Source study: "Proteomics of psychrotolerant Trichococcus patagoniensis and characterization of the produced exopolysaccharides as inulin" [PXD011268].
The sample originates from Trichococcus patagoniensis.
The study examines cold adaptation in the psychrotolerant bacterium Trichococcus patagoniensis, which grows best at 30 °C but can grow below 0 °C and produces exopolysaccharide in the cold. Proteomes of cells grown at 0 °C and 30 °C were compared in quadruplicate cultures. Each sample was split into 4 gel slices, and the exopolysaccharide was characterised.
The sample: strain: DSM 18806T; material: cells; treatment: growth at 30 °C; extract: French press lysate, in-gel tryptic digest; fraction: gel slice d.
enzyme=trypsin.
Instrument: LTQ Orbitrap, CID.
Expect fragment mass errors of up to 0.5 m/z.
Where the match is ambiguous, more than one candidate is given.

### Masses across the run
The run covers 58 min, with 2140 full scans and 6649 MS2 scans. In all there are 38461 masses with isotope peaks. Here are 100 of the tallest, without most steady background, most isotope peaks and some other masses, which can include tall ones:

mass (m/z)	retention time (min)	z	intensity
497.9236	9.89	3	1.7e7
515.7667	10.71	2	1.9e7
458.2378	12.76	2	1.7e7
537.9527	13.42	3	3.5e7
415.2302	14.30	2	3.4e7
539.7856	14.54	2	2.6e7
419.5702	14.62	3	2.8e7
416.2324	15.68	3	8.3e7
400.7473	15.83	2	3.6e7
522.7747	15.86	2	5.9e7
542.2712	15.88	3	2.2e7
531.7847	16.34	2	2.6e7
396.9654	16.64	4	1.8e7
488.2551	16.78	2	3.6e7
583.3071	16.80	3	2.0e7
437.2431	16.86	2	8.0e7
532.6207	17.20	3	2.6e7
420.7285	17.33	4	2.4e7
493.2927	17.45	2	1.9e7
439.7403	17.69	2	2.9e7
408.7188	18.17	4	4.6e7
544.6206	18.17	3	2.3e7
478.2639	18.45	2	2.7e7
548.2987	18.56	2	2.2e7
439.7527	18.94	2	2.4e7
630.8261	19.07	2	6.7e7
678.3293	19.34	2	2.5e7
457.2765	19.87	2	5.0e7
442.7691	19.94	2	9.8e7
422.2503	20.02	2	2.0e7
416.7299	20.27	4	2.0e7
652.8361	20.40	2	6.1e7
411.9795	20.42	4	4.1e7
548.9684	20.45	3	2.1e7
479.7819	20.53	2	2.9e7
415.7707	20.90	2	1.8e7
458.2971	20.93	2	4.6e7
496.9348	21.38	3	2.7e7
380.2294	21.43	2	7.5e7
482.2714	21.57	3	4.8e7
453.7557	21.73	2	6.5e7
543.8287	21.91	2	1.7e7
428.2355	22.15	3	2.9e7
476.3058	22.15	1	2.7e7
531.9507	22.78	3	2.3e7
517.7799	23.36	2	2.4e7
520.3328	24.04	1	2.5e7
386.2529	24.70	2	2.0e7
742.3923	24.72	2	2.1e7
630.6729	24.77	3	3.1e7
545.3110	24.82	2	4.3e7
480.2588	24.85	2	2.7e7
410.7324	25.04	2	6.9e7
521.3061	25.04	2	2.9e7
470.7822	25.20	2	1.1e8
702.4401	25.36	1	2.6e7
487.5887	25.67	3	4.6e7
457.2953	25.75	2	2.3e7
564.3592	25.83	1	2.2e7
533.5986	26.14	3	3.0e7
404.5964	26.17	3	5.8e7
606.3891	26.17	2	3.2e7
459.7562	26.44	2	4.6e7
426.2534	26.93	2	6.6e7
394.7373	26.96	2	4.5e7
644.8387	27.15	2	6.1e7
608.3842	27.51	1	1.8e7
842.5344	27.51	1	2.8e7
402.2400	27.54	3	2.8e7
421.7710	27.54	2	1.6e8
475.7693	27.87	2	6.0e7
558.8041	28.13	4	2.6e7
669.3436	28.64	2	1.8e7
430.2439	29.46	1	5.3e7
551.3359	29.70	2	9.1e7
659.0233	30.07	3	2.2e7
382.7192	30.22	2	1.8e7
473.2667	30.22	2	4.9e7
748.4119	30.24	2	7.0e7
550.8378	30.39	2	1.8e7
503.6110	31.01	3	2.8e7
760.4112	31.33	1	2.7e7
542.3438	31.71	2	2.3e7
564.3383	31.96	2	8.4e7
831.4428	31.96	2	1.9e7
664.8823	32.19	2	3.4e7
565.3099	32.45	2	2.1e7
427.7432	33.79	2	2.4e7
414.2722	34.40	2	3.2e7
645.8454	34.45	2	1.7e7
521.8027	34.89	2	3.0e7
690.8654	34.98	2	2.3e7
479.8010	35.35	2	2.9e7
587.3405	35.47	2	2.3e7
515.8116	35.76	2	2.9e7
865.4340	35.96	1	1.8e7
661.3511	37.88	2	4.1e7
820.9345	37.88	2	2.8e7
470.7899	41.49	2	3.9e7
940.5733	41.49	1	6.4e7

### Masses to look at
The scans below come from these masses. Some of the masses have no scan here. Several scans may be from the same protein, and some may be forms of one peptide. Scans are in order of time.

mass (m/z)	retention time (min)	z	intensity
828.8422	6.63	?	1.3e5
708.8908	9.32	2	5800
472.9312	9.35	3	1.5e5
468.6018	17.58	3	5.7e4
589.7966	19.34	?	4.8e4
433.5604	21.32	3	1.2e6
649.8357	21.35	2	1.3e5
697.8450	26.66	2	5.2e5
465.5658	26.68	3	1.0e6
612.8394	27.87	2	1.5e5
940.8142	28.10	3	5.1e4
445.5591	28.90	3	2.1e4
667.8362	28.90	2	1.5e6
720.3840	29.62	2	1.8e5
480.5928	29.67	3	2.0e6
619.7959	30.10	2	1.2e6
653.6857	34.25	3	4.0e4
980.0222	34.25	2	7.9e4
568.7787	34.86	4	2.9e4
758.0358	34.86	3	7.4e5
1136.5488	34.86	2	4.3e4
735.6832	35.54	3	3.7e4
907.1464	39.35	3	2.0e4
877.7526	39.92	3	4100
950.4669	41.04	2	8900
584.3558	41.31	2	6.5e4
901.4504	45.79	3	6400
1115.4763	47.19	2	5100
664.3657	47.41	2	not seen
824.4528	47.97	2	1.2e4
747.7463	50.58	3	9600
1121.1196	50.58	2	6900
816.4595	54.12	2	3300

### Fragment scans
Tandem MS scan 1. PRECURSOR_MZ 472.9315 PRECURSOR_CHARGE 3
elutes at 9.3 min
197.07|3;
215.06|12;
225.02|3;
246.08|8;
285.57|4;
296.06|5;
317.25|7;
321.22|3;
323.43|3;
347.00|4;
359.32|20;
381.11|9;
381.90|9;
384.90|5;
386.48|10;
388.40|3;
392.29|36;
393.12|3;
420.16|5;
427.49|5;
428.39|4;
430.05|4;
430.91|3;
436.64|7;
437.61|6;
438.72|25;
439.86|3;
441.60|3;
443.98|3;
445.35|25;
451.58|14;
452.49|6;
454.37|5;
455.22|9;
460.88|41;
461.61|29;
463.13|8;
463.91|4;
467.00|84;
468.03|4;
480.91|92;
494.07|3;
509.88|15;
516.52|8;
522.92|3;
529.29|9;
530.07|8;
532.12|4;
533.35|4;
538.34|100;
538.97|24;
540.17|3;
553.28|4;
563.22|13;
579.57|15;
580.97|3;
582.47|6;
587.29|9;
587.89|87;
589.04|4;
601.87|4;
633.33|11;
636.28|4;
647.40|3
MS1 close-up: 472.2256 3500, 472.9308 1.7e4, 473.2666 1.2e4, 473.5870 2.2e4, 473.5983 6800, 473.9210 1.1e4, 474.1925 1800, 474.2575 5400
Peptide: ELVDAQKTGKTAR, probability 0.99
From: Putative membrane-anchored protein (C8U37_1138, A0A2T5III2)
What each peak is: a2 (215.06) | y2 (246.08) | y10^3 (359.32) | y7^2 (381.11) | y8^2 (445.35) | precursor-H2O^3 (467.00) | y9^2 (480.91) | y10^2 (538.34) | y11^2 (587.89) | y6 (633.33)

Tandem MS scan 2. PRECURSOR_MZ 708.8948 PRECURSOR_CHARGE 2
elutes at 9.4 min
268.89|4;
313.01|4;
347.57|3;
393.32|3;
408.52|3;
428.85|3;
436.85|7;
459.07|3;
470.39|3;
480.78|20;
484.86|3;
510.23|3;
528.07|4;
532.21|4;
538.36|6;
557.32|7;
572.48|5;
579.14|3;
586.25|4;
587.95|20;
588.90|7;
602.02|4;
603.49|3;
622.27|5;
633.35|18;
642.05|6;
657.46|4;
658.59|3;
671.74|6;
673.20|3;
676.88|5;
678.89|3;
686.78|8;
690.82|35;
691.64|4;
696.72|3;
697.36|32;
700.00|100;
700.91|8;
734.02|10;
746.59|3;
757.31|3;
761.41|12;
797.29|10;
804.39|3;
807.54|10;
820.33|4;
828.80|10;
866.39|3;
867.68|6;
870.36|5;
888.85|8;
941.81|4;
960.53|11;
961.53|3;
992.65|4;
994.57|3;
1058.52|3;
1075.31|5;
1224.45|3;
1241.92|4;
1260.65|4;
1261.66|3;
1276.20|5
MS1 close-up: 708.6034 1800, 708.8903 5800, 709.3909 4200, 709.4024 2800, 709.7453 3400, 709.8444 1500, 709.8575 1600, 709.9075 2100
Same neutral mass as scan 1, in a different charge state and at about the same time. Recurring here: that scan's y6, y9^2 and y11^2.
Peptide: ELVDAQKTGKTAR, probability 0.99
From: Putative membrane-anchored protein (C8U37_1138, A0A2T5III2)
What each peak is: y9^2 (480.78) | b5-H2O (510.23) | y5 (532.21) | y11^2 (587.95) | y6 (633.35) | precursor-H2O^2 (700.00) | y7 (761.41) | y9 (960.53) | y9 isotope (961.53) | y10-NH3 (1058.52)

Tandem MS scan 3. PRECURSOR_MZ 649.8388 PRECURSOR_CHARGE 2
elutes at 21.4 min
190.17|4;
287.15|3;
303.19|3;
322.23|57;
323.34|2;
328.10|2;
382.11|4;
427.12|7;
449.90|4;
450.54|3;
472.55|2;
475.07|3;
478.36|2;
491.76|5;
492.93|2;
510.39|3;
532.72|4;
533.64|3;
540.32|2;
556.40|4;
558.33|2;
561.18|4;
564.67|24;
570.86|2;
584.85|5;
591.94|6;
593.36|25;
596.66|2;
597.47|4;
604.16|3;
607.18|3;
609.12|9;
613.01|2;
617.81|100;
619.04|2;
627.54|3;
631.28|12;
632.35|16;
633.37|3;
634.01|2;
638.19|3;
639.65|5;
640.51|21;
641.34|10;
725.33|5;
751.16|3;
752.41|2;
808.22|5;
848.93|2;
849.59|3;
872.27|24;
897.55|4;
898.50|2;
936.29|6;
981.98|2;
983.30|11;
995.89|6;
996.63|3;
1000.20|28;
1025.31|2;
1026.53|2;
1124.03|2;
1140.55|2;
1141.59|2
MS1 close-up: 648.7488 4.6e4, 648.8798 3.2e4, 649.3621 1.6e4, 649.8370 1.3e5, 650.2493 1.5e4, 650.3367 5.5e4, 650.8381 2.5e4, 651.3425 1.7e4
Peptide: IGKQM[Oxidation]QFFGAR, probability 0.99
From: Formate acetyltransferase (C8U37_10827, A0A2T5IKY9)
What each peak is: y3 (303.19) | b4 (427.12) | y9^2 (564.67) | y10^2 (593.36) | precursor-H2O^2 (640.51) | y6 (725.33) | y7 (872.27) | y8-NH3 (983.30) | y8 (1000.20)

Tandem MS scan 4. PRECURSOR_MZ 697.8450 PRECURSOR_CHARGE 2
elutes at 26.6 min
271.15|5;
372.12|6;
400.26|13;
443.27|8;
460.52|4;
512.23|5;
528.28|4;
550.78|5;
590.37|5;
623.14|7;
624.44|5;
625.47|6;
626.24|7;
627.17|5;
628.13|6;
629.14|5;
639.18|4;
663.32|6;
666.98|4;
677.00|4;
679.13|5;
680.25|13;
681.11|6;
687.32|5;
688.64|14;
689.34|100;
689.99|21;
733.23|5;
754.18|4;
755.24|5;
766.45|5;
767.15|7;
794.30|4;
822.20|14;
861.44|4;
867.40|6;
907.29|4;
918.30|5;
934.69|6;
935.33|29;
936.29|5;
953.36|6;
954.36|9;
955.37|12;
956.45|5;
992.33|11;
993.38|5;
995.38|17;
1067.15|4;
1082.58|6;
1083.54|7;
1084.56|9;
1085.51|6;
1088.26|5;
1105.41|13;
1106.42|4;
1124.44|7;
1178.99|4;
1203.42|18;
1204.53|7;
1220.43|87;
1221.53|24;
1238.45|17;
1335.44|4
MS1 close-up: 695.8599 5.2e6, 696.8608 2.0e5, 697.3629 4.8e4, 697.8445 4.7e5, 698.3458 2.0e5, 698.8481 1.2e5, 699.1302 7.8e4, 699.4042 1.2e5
Peptide: RNEQYMLGLDR, probability 0.99
From: Putative membrane-anchored protein (C8U37_1138, A0A2T5III2)
What each peak is: b2 (271.15) | a3 (372.12) | b3 (400.26) | b4 (528.28) | y6-NH3 (687.32) | precursor-H2O^2 (688.64) | b6 (822.20) | y7 (867.40) | a7 (907.29) | b7-NH3 (918.30) | b7 (935.33) | b7 isotope (936.29) | b8 (992.33) | b8 isotope (993.38) | y8 (995.38) | b9 (1105.41) | y9 (1124.44) | b10-NH3 (1203.42) | b10-NH3 isotope (1204.53) | b10 (1220.43) | b10 isotope (1221.53) | y10 (1238.45)

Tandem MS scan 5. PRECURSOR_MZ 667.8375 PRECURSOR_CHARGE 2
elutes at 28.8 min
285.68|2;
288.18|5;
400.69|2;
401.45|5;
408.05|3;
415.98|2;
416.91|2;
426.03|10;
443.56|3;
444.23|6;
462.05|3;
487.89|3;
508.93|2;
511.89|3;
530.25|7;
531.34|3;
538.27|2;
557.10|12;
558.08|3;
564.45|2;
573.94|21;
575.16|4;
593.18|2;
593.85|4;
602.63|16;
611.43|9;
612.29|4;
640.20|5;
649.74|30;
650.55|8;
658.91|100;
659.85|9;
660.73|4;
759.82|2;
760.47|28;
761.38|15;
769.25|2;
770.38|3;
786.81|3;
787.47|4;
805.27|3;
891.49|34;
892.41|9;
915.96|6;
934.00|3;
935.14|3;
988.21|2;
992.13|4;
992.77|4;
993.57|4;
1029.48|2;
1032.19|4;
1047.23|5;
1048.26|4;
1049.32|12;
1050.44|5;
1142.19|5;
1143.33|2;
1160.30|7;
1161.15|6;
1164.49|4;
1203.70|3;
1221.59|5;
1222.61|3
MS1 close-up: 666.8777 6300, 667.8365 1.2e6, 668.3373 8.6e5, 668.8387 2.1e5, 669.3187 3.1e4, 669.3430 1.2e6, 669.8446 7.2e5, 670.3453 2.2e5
Peptide: IGDGTMTEEIIR, probability 0.99
From: Formate acetyltransferase (C8U37_10827, A0A2T5IKY9)
What each peak is: y2 (288.18) | y3 (401.45) | b5-H2O (426.03) | b5 (444.23) | y4 (530.25) | y4 isotope (531.34) | b6-H2O (557.10) | b6-H2O isotope (558.08) | y10-H2O^2 (573.94) | y11^2 (611.43) | precursor-H2O^2 (658.91) | y6 (760.47) | y6 isotope (761.38) | b8 (805.27) | y7 (891.49) | y7 isotope (892.41) | b10-H2O (1029.48) | y9 (1049.32) | y9 isotope (1050.44) | y10 (1164.49) | y11 (1221.59) | y11 isotope (1222.61)

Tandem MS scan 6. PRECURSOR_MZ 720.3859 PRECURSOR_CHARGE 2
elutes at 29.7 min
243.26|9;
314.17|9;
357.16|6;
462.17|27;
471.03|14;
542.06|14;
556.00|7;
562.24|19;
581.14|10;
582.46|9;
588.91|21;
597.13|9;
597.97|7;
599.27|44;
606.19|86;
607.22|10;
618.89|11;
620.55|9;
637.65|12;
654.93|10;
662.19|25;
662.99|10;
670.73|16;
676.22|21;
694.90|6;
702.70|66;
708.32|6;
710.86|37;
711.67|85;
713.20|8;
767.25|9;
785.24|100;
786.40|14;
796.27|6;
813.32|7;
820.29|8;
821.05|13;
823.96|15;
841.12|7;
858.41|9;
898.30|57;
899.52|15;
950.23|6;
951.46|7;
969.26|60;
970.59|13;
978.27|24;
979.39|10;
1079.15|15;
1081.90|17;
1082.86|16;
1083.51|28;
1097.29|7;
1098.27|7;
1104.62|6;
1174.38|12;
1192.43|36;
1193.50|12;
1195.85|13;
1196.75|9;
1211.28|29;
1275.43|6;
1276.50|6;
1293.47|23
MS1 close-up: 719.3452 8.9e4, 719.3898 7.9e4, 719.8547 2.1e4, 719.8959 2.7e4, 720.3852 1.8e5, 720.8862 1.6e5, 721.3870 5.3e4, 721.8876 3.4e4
Peptide: VENQALWHTLTK, probability 0.99
From: Putative membrane-anchored protein (C8U37_1138, A0A2T5III2)
What each peak is: y4 (462.17) | b4 (471.03) | b5 (542.06) | y5-H2O (581.14) | y10-H2O^2 or b10^2 (597.13) | y5 (599.27) | y10^2 (606.19) | y11^2 (670.73) | precursor-H2O^2 (711.67) | y6-H2O (767.25) | y6 (785.24) | y6 isotope (786.40) | a7 (813.32) | b7 (841.12) | y7 (898.30) | a8 (950.23) | y8-H2O (951.46) | y8 (969.26) | b8 (978.27) | b8 isotope (979.39) | y9 (1097.29) | b10-H2O (1174.38) | b10 (1192.43) | b11-H2O (1275.43) | b11 (1293.47)

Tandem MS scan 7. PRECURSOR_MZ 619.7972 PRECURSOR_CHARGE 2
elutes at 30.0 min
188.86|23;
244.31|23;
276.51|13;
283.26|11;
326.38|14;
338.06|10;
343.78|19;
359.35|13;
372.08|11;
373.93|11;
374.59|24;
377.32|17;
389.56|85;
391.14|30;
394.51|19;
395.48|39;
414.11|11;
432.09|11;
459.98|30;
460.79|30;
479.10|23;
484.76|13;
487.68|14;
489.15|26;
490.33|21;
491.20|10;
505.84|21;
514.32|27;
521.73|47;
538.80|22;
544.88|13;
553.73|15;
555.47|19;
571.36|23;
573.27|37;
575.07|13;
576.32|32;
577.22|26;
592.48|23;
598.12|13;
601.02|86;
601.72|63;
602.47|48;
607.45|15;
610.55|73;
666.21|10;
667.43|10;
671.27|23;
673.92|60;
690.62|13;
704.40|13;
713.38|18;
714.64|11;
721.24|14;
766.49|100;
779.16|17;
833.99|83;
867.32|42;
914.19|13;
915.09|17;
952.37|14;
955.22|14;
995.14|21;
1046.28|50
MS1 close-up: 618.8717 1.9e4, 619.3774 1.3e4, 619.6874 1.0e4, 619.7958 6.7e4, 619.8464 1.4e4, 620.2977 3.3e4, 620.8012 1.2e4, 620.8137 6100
Relative to scan 4, this peptide measures about 156.10 Da lighter. Recurring here: scan 4's y7. Moved by the same mass: scan 4's b4 to 372.08 (b3 here), b6 to 666.21 (b5 here), b7 to 779.16 (b6 here).
Peptide: NEQYMLGLDR, probability 0.95
From: Putative membrane-anchored protein (C8U37_1138, A0A2T5III2)
What each peak is: b3 (372.08) | y4 (459.98) | y5 (573.27) | precursor-H2O^2 (610.55) | b5 (666.21) | y6 (704.40) | b6 (779.16) | y7 (867.32)

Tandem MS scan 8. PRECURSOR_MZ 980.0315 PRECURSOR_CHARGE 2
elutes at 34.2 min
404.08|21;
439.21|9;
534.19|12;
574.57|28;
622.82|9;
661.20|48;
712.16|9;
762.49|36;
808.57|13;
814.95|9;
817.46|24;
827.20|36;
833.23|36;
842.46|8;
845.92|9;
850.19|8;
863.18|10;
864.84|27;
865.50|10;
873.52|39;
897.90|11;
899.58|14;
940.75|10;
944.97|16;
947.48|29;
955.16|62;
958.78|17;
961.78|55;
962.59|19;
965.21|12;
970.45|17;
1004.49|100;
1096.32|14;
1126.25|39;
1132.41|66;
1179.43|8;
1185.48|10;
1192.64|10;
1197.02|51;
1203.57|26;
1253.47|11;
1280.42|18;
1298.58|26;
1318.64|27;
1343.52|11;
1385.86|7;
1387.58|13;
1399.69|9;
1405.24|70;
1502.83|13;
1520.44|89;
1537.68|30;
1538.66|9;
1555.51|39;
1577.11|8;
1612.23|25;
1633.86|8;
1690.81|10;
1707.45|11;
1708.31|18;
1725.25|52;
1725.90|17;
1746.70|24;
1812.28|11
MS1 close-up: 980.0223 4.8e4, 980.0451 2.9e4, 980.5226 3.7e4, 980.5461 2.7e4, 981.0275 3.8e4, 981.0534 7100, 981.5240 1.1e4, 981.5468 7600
Peptide: VLLIDSDAQGNATSGLGISK, probability 0.99
From: Sporulation initiation inhibitor protein Soj (C8U37_11312, A0A2T5IIF2)
What each peak is: y4 (404.08) | b4 (439.21) | y7 (661.20) | y8 (762.49) | y17^2 (817.46) | b8 (827.20) | y9 (833.23) | y18^2 (873.52) | y10 (947.48) | b9 (955.16) | y11 (1004.49) | b11 (1126.25) | y12 (1132.41) | b12-H2O (1179.43) | y13-H2O (1185.48) | y13 (1203.57) | b13-H2O (1280.42) | b13 (1298.58) | y14 (1318.64) | b14 (1385.86) | y15-H2O (1387.58) | y15 (1405.24) | y16 (1520.44) | b16-H2O (1537.68) | b16-H2O isotope (1538.66) | b16 (1555.51) | y17 (1633.86) | b18 (1725.90) | y18 (1746.70)

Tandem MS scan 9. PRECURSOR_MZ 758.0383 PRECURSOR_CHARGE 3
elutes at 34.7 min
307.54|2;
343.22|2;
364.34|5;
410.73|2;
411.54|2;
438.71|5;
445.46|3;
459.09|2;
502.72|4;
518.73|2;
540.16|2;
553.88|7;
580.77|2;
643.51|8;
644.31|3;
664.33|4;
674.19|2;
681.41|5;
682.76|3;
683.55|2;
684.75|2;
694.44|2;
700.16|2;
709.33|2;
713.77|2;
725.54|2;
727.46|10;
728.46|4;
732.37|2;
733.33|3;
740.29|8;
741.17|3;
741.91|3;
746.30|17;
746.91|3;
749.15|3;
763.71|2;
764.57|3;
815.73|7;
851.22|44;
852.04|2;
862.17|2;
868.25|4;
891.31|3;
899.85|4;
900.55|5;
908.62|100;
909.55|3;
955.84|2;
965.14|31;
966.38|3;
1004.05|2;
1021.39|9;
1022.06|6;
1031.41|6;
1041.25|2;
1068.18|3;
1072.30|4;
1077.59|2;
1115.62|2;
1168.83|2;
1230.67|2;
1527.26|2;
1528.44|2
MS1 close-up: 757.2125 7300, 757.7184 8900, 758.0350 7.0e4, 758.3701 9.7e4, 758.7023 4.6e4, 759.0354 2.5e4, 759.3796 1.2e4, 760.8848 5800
Peptide: ETLLDAM[Oxidation]DHPENYPQLTIR, probability 0.99
From: Formate acetyltransferase (C8U37_10827, A0A2T5IKY9)
What each peak is: y6^2 (364.34) | b6 (643.51) | y6 (727.46) | y6 isotope (728.46) | y12^2 (741.91) | b13-H2O^2 (764.57) | y13^2 (815.73) | y14^2 (851.22) | y15^2 (908.62) | y16^2 (965.14) | y17^2 (1021.39) | y18^2 (1072.30)

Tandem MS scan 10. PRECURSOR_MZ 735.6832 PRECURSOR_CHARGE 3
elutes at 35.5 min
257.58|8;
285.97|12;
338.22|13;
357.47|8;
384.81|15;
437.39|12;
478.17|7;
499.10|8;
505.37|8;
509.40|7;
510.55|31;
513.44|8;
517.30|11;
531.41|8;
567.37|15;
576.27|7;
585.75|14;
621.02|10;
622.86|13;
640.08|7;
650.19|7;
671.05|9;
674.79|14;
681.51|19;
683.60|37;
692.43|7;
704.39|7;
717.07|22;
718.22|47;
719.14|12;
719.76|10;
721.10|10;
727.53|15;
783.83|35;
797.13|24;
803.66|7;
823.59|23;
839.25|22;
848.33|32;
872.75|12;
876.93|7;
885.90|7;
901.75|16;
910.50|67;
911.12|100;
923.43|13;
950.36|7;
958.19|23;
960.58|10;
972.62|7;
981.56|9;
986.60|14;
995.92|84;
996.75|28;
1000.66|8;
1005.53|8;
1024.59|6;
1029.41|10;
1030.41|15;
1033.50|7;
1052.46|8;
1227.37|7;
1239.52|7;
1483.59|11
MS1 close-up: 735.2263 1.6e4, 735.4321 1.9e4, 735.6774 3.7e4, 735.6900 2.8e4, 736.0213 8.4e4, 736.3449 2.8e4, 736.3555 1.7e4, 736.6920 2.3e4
Peptide: TLAVPIVHM[Oxidation]MDAAAEEGDYR, probability 0.80; alternatively TLAVPIVHMM[Oxidation]DAAAEEGDYR, probability 0.20
The site of the modification is ambiguous.
From: PTS system mannose-specific IIC component (C8U37_10882, A0A2T5IL07)
What each peak is (best match): b3 (285.97) | y2 (338.22) | y6^2 (384.81) | y4 (510.55) | a6 (567.37) | b13-H2O^2 (674.79) | b13^2 (683.60) | b14^2 (719.76) | b15^2 (783.83) | a8 (803.66) | y7 (839.25) | b16^2 (848.33) | b17^2 (876.93) | y8 (910.50) | y16^2 (911.12) | y17^2 or b9-H2O (960.58) | y9 (981.56) | y18^2 (995.92) | y19^2 (1052.46) | y11 (1227.37)

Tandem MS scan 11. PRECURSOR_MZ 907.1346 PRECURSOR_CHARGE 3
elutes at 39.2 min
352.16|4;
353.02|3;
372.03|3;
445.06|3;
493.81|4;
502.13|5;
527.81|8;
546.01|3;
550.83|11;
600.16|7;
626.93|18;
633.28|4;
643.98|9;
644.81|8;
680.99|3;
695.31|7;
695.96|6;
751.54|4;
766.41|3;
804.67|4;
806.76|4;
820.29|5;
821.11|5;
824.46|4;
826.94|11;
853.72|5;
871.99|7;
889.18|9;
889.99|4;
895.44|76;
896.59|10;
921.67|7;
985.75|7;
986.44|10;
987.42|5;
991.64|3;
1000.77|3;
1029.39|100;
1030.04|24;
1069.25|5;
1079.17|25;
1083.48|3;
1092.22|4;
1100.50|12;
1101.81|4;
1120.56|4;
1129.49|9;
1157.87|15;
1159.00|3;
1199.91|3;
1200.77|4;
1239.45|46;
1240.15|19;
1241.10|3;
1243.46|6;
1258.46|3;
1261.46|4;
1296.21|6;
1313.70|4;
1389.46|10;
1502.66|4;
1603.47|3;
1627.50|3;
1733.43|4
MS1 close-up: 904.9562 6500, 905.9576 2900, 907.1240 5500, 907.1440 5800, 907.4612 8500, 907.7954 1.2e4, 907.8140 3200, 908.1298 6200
Peptide: QLYGTVSEC[Carbamidomethyl]AANILVNPADAEVKTR, probability 0.99
From: Putative membrane-anchored protein (C8U37_1138, A0A2T5III2)
What each peak is: y6^2 (352.16) | y9^2 (493.81) | y10^2 (550.83) | b13-H2O^2 (695.31) | y23^3 (826.94) | y8 (889.18) | y8 isotope (889.99) | y17^2 (921.67) | y9 (986.44) | y9 isotope (987.42) | y19^2 (1029.39) | y20^2 (1079.17) | y10-NH3 (1083.48) | y10 (1100.50) | y21-H2O^2 (1120.56) | y21^2 (1129.49) | y22^2 (1157.87) | y23^2 (1239.45) | y24^2 (1296.21) | b13-H2O (1389.46) | b14-H2O (1502.66)

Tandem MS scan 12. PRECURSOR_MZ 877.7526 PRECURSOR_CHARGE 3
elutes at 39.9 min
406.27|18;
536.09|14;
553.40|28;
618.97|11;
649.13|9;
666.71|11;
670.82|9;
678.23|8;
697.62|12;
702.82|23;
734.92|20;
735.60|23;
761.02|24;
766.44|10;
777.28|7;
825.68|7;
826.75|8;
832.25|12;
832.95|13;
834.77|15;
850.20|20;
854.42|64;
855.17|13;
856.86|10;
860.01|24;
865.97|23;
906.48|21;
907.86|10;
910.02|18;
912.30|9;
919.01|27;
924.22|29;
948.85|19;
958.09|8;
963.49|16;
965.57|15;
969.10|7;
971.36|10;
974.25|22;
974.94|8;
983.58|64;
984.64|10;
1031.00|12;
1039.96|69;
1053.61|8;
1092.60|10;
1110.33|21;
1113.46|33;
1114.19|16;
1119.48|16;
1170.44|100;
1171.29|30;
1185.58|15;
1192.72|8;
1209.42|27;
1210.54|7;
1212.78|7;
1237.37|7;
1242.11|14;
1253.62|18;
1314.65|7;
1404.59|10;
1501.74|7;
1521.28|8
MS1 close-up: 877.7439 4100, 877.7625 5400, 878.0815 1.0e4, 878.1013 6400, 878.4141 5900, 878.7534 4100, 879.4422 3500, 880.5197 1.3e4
Peptide: C[Carbamidomethyl]MNFLEEPTDGKVFIDGTEVTTK, probability 0.99
From: Putative glutamine transport system ATP-binding protein (C8U37_11424, A0A2T5IHM0)
What each peak is: b4-NH3 (536.09) | b5-NH3 (649.13) | y6 (678.23) | y13^2 (697.62) | b12-H2O^2 (702.82) | b6-H2O (777.28) | b14-H2O^2 (825.68) | y8-H2O (832.25) | b14^2 (834.77) | y8 (850.20) | y16^2 (854.42) | y17^2 (919.01) | b7 (924.22) | b16^2 (948.85) | y9 (963.49) | y18^2 (983.58) | y19-H2O^2 (1031.00) | y19^2 (1039.96) | b19^2 (1092.60) | y10 (1110.33) | y20^2 (1113.46) | y21^2 (1170.44) | b21^2 (1192.72) | y11 (1209.42) | y11 isotope (1210.54) | b10 (1237.37) | b13 (1521.28)

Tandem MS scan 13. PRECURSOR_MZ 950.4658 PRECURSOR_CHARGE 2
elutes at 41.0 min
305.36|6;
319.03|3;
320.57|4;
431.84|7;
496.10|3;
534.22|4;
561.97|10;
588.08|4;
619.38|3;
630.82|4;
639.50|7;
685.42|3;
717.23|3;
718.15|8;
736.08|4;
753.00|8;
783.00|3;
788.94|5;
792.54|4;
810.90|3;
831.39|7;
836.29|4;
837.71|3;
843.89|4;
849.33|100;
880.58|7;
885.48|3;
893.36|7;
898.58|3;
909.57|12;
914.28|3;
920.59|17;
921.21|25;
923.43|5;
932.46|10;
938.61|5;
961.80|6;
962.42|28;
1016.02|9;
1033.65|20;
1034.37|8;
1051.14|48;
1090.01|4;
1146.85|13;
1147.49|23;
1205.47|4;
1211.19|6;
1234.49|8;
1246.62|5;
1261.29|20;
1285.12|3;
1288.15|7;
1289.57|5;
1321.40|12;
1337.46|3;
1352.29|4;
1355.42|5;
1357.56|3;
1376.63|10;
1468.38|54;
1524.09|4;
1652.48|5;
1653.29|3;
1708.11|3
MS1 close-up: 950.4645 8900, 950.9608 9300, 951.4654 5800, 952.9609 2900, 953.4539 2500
Peptide: NGFIFSSGQLPIDM[Oxidation]ETK, probability 0.99
From: 2-iminobutanoate/2-iminopropanoate deaminase (C8U37_10514, A0A2T5IMY2)
What each peak is: b3 (319.03) | b5-NH3 (561.97) | b7-NH3 (736.08) | b7 (753.00) | y7 (849.33) | y16^2 (893.36) | b9-NH3 (921.21) | y8 (962.42) | b10-NH3 (1034.37) | b10 (1051.14) | y10 (1147.49) | y11 (1234.49) | b12 (1261.29) | y12 (1321.40) | b13 (1376.63) | y13 (1468.38) | b15 (1652.48) | b15 isotope (1653.29)

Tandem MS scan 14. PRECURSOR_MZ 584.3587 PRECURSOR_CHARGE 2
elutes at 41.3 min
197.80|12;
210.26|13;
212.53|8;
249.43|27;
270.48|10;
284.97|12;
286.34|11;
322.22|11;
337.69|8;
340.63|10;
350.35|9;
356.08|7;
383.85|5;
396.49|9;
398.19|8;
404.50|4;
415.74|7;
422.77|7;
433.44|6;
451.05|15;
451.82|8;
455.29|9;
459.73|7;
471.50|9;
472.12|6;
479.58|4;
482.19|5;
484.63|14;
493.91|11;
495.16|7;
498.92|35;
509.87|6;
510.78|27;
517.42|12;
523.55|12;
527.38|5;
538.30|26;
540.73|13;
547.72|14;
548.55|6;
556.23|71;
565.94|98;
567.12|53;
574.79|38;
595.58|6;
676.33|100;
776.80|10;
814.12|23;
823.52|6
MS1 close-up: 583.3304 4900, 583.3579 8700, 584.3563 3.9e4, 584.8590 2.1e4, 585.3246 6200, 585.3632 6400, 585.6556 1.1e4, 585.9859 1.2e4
Peptide: unassigned

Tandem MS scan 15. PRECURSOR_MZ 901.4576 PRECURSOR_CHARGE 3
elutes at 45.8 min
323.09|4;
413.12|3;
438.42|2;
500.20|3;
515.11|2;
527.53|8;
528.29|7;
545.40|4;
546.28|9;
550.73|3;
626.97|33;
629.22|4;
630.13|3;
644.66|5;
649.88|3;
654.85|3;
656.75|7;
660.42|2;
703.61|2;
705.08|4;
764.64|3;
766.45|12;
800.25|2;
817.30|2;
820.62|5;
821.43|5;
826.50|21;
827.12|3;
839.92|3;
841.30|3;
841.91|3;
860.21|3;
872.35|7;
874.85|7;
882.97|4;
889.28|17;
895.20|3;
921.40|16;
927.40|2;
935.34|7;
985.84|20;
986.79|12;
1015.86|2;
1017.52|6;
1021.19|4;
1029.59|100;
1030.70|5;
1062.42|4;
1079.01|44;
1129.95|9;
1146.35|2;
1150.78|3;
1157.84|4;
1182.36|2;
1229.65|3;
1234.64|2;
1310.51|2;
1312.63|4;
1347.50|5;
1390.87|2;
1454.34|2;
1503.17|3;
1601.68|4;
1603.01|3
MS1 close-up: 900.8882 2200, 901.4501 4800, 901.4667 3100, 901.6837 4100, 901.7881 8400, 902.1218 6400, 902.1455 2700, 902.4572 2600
Compared with scan 11, this peptide measures about 17.03 Da lighter. Recurring here: that scan's y8, y17^2, y19^2, y20^2 and y21^2.
Peptide: [Gln->pyro-Glu]-QLYGTVSEC[Carbamidomethyl]AANILVNPADAEVKTR, probability 0.99
From: Putative membrane-anchored protein (C8U37_1138, A0A2T5III2)
What each peak is: b5 (546.28) | y6 (703.61) | y22-H2O^3 (766.45) | y8 (889.28) | y17^2 (921.40) | y18^2 (985.84) | y19^2 (1029.59) | y20^2 (1079.01) | y21^2 (1129.95) | y12 (1312.63)

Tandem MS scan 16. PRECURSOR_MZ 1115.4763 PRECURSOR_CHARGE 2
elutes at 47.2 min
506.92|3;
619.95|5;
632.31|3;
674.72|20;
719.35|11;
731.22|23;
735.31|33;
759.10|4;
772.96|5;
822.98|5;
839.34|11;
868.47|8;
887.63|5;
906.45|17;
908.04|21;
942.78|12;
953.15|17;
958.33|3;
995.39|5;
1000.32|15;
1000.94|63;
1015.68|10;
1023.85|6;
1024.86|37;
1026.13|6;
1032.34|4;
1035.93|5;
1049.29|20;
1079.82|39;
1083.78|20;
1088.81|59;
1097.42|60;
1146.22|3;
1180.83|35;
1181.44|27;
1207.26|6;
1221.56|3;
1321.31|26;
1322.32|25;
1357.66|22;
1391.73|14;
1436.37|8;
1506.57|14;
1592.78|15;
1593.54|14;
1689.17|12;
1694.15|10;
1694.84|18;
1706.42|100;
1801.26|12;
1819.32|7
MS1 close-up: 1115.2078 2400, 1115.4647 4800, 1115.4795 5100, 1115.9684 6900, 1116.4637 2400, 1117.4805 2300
Peptide: M[Dioxidation]GGSGNGGSGNTGDPLDSILNDY, probability 0.35
From: PTS system mannose-specific IIC component (C8U37_10882, A0A2T5IL07), if the peptide is right
What each peak is: b8-H2O (632.31) | b9-H2O (719.35) | y7 (839.34) | b11 (908.04) | y9-NH3 (1032.34) | y9 or b13-NH3 (1049.29) | b14 (1181.44) | y11 (1221.56) | b16 (1391.73) | y13 (1436.37) | b17 (1506.57) | y17 (1694.84) | b19 (1706.42)

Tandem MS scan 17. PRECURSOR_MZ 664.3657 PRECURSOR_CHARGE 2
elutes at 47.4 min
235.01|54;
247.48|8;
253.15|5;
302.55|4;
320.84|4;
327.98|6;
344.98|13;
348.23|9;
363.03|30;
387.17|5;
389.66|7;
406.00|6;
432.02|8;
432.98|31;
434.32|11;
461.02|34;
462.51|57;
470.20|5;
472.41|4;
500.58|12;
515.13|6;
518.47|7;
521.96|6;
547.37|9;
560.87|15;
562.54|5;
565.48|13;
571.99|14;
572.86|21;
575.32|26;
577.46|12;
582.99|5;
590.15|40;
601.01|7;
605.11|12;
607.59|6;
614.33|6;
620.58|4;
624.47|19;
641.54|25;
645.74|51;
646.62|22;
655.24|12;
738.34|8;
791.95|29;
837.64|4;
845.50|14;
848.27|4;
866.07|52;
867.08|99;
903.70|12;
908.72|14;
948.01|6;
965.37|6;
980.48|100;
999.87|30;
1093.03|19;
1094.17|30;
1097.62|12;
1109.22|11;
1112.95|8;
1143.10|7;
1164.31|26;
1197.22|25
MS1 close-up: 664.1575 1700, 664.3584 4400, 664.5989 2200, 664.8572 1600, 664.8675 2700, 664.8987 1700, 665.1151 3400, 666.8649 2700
Peptide: YAILEYLVESK, probability 0.99
From: Fur family peroxide stress response transcriptional regulator (C8U37_102176, A0A2T5IQH7)
What each peak is: b2 (235.01) | y3-H2O (344.98) | b3 (348.23) | y3 (363.03) | y7^2 (434.32) | b4 (461.02) | y9^2 (547.37) | y5 (575.32) | b5 (590.15) | precursor-H2O^2 (655.24) | y6 (738.34) | b7-H2O (848.27) | b7 (866.07) | y7 (867.08) | b8 (965.37) | y8 (980.48) | y10 (1164.31)

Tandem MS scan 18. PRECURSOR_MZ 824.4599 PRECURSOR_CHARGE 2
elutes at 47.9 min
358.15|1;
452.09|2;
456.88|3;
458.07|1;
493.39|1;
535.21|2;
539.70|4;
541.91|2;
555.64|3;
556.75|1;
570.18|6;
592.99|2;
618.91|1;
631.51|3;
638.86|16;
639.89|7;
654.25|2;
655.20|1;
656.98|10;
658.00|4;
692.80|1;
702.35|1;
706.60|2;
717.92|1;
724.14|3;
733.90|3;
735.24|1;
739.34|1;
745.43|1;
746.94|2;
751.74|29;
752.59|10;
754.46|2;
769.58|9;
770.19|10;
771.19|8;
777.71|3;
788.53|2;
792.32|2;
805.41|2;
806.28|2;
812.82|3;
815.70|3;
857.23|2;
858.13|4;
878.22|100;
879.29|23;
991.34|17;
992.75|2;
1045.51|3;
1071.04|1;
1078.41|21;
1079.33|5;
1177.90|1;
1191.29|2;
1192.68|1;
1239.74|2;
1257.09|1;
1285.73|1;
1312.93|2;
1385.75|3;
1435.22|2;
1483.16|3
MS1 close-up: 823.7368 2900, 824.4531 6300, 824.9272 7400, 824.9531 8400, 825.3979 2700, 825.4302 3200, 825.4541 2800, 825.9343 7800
Peptide: IVDELSIPVM[Oxidation]AFGLK, probability 0.90
From: Thymidine kinase (tdk, A0A2T5IN45)
What each peak is: b4 (456.88) | b4 isotope (458.07) | y10^2 (539.70) | b5 (570.18) | b6-H2O (638.86) | b6-H2O isotope (639.89) | b6 (656.98) | b6 isotope (658.00) | b7 (770.19) | y8 (878.22) | y8 isotope (879.29) | y9 (991.34) | y10 (1078.41) | y10 isotope (1079.33) | y11 (1191.29)

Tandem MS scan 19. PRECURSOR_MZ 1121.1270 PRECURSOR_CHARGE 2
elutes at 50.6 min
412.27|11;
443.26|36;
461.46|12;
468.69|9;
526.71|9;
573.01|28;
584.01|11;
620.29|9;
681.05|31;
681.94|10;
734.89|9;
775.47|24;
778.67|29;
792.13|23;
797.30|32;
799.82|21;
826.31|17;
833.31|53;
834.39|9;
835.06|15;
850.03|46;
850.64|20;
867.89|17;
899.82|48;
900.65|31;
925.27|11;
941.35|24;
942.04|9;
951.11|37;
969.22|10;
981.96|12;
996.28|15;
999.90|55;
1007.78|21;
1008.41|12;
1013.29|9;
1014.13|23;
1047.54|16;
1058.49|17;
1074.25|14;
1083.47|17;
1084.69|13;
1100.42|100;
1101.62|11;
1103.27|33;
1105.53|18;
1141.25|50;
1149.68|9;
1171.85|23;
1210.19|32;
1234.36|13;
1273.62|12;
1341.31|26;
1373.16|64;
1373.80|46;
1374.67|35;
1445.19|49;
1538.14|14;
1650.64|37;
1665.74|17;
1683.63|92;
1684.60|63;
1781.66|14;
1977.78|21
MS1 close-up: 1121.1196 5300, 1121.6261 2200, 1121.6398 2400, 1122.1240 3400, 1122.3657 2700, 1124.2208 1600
Peptide: ELVTDPAAATTASLNNVLTIVK, probability 0.99
From: 2-iminobutanoate/2-iminopropanoate deaminase (C8U37_10514, A0A2T5IMY2)
What each peak is: b4 (443.26) | y5 (573.01) | b8 (797.30) | y18^2 (899.82) | a10 (941.35) | b10 (969.22) | y20^2 (999.90) | y9 (1013.29) | y21-H2O^2 (1047.54) | y10-NH3 (1083.47) | y10 (1100.42) | y10 isotope (1101.62) | b12 (1141.25) | b14 (1341.31) | y13 (1373.80) | y13 isotope (1374.67) | b17-H2O (1650.64) | y17-H2O (1665.74) | y17 (1683.63) | y17 isotope (1684.60) | b18 (1781.66) | b20-H2O (1977.78)

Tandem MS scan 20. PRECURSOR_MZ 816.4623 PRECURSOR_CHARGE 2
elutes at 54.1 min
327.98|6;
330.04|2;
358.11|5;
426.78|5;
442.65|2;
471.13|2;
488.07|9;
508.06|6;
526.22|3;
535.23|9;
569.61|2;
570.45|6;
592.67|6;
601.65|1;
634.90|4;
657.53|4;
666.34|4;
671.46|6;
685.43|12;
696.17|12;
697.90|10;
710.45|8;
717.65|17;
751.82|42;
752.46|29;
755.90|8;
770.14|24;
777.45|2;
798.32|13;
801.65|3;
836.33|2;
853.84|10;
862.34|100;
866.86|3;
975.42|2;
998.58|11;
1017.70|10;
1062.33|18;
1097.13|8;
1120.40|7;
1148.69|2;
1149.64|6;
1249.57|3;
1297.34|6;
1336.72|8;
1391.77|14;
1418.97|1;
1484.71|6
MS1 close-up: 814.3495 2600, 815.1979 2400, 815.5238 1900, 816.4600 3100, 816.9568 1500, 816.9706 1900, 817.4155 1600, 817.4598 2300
Against scan 18, the neutral mass is about 16.00 Da lighter. Recurring here: that scan's b7. Shifted by that mass: scan 18's y8 to 862.34, y9 to 975.42, y10 to 1062.33.
Peptide: IVDELSIPVMAFGLK, probability 0.99
From: Thymidine kinase (tdk, A0A2T5IN45)
What each peak is: b3 (327.98) | y9^2 (488.07) | y5 (535.23) | y6 (666.34) | y13^2 (710.45) | b7 (770.14) | y8 (862.34) | y9 (975.42) | y10 (1062.33) | b10 (1097.13) | b12-H2O (1297.34)

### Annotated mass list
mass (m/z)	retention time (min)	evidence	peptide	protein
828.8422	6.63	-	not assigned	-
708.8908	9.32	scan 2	ELVDAQKTGKTAR	Putative membrane-anchored protein (A0A2T5III2)
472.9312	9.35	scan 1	ELVDAQKTGKTAR	Putative membrane-anchored protein (A0A2T5III2)
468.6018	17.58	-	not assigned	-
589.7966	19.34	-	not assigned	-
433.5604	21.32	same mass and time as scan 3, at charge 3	IGKQM[Oxidation]QFFGAR	Formate acetyltransferase (A0A2T5IKY9)
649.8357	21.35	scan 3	IGKQM[Oxidation]QFFGAR	Formate acetyltransferase (A0A2T5IKY9)
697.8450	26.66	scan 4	RNEQYMLGLDR	Putative membrane-anchored protein (A0A2T5III2)
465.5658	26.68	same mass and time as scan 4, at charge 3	RNEQYMLGLDR	Putative membrane-anchored protein (A0A2T5III2)
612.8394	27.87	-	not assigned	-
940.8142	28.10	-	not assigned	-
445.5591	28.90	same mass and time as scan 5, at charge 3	IGDGTMTEEIIR	Formate acetyltransferase (A0A2T5IKY9)
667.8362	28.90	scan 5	IGDGTMTEEIIR	Formate acetyltransferase (A0A2T5IKY9)
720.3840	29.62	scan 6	VENQALWHTLTK	Putative membrane-anchored protein (A0A2T5III2)
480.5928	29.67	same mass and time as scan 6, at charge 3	VENQALWHTLTK	Putative membrane-anchored protein (A0A2T5III2)
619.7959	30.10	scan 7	NEQYMLGLDR	Putative membrane-anchored protein (A0A2T5III2)
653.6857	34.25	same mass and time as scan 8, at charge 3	VLLIDSDAQGNATSGLGISK	Sporulation initiation inhibitor protein Soj (A0A2T5IIF2)
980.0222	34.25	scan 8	VLLIDSDAQGNATSGLGISK	Sporulation initiation inhibitor protein Soj (A0A2T5IIF2)
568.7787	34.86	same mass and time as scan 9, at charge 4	ETLLDAM[Oxidation]DHPENYPQLTIR	Formate acetyltransferase (A0A2T5IKY9)
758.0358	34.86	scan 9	ETLLDAM[Oxidation]DHPENYPQLTIR	Formate acetyltransferase (A0A2T5IKY9)
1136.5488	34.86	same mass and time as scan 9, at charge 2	ETLLDAM[Oxidation]DHPENYPQLTIR	Formate acetyltransferase (A0A2T5IKY9)
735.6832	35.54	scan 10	TLAVPIVHM[Oxidation]MDAAAEEGDYR (site uncertain)	PTS system mannose-specific IIC component (A0A2T5IL07)
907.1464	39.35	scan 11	QLYGTVSEC[Carbamidomethyl]AANILVNPADAEVKTR	Putative membrane-anchored protein (A0A2T5III2)
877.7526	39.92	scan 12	C[Carbamidomethyl]MNFLEEPTDGKVFIDGTEVTTK	Putative glutamine transport system ATP-binding protein (A0A2T5IHM0)
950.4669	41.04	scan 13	NGFIFSSGQLPIDM[Oxidation]ETK	2-iminobutanoate/2-iminopropanoate deaminase (A0A2T5IMY2)
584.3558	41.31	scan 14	not assigned	-
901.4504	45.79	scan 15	[Gln->pyro-Glu]-QLYGTVSEC[Carbamidomethyl]AANILVNPADAEVKTR	Putative membrane-anchored protein (A0A2T5III2)
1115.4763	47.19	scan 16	M[Dioxidation]GGSGNGGSGNTGDPLDSILNDY (only a guess)	PTS system mannose-specific IIC component (A0A2T5IL07), if the peptide is right
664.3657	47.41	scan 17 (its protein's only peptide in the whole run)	YAILEYLVESK	Fur family peroxide stress response transcriptional regulator (A0A2T5IQH7) (rests on one peptide)
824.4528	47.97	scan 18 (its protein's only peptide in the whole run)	IVDELSIPVM[Oxidation]AFGLK	tdk (rests on one peptide)
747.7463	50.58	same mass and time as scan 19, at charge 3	ELVTDPAAATTASLNNVLTIVK	2-iminobutanoate/2-iminopropanoate deaminase (A0A2T5IMY2)
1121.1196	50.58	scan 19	ELVTDPAAATTASLNNVLTIVK	2-iminobutanoate/2-iminopropanoate deaminase (A0A2T5IMY2)
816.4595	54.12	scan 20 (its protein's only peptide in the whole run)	IVDELSIPVMAFGLK	tdk (rests on one peptide)

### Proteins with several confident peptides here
- Scans 1, 2, 4, 6, 7, 11 and 15: 5 peptides of Putative membrane-anchored protein (C8U37_1138, A0A2T5III2). These scans cover residues 12-34 and 56-93 of its 228 residues.
- Scans 3, 5 and 9: 3 peptides of Formate acetyltransferase (C8U37_10827, A0A2T5IKY9). These scans cover residues 196-207, 413-423 and 696-714 of its 742 residues.
- Scans 13 and 19: 2 peptides of 2-iminobutanoate/2-iminopropanoate deaminase (C8U37_10514, A0A2T5IMY2). These scans cover residues 24-62 of its 125 residues.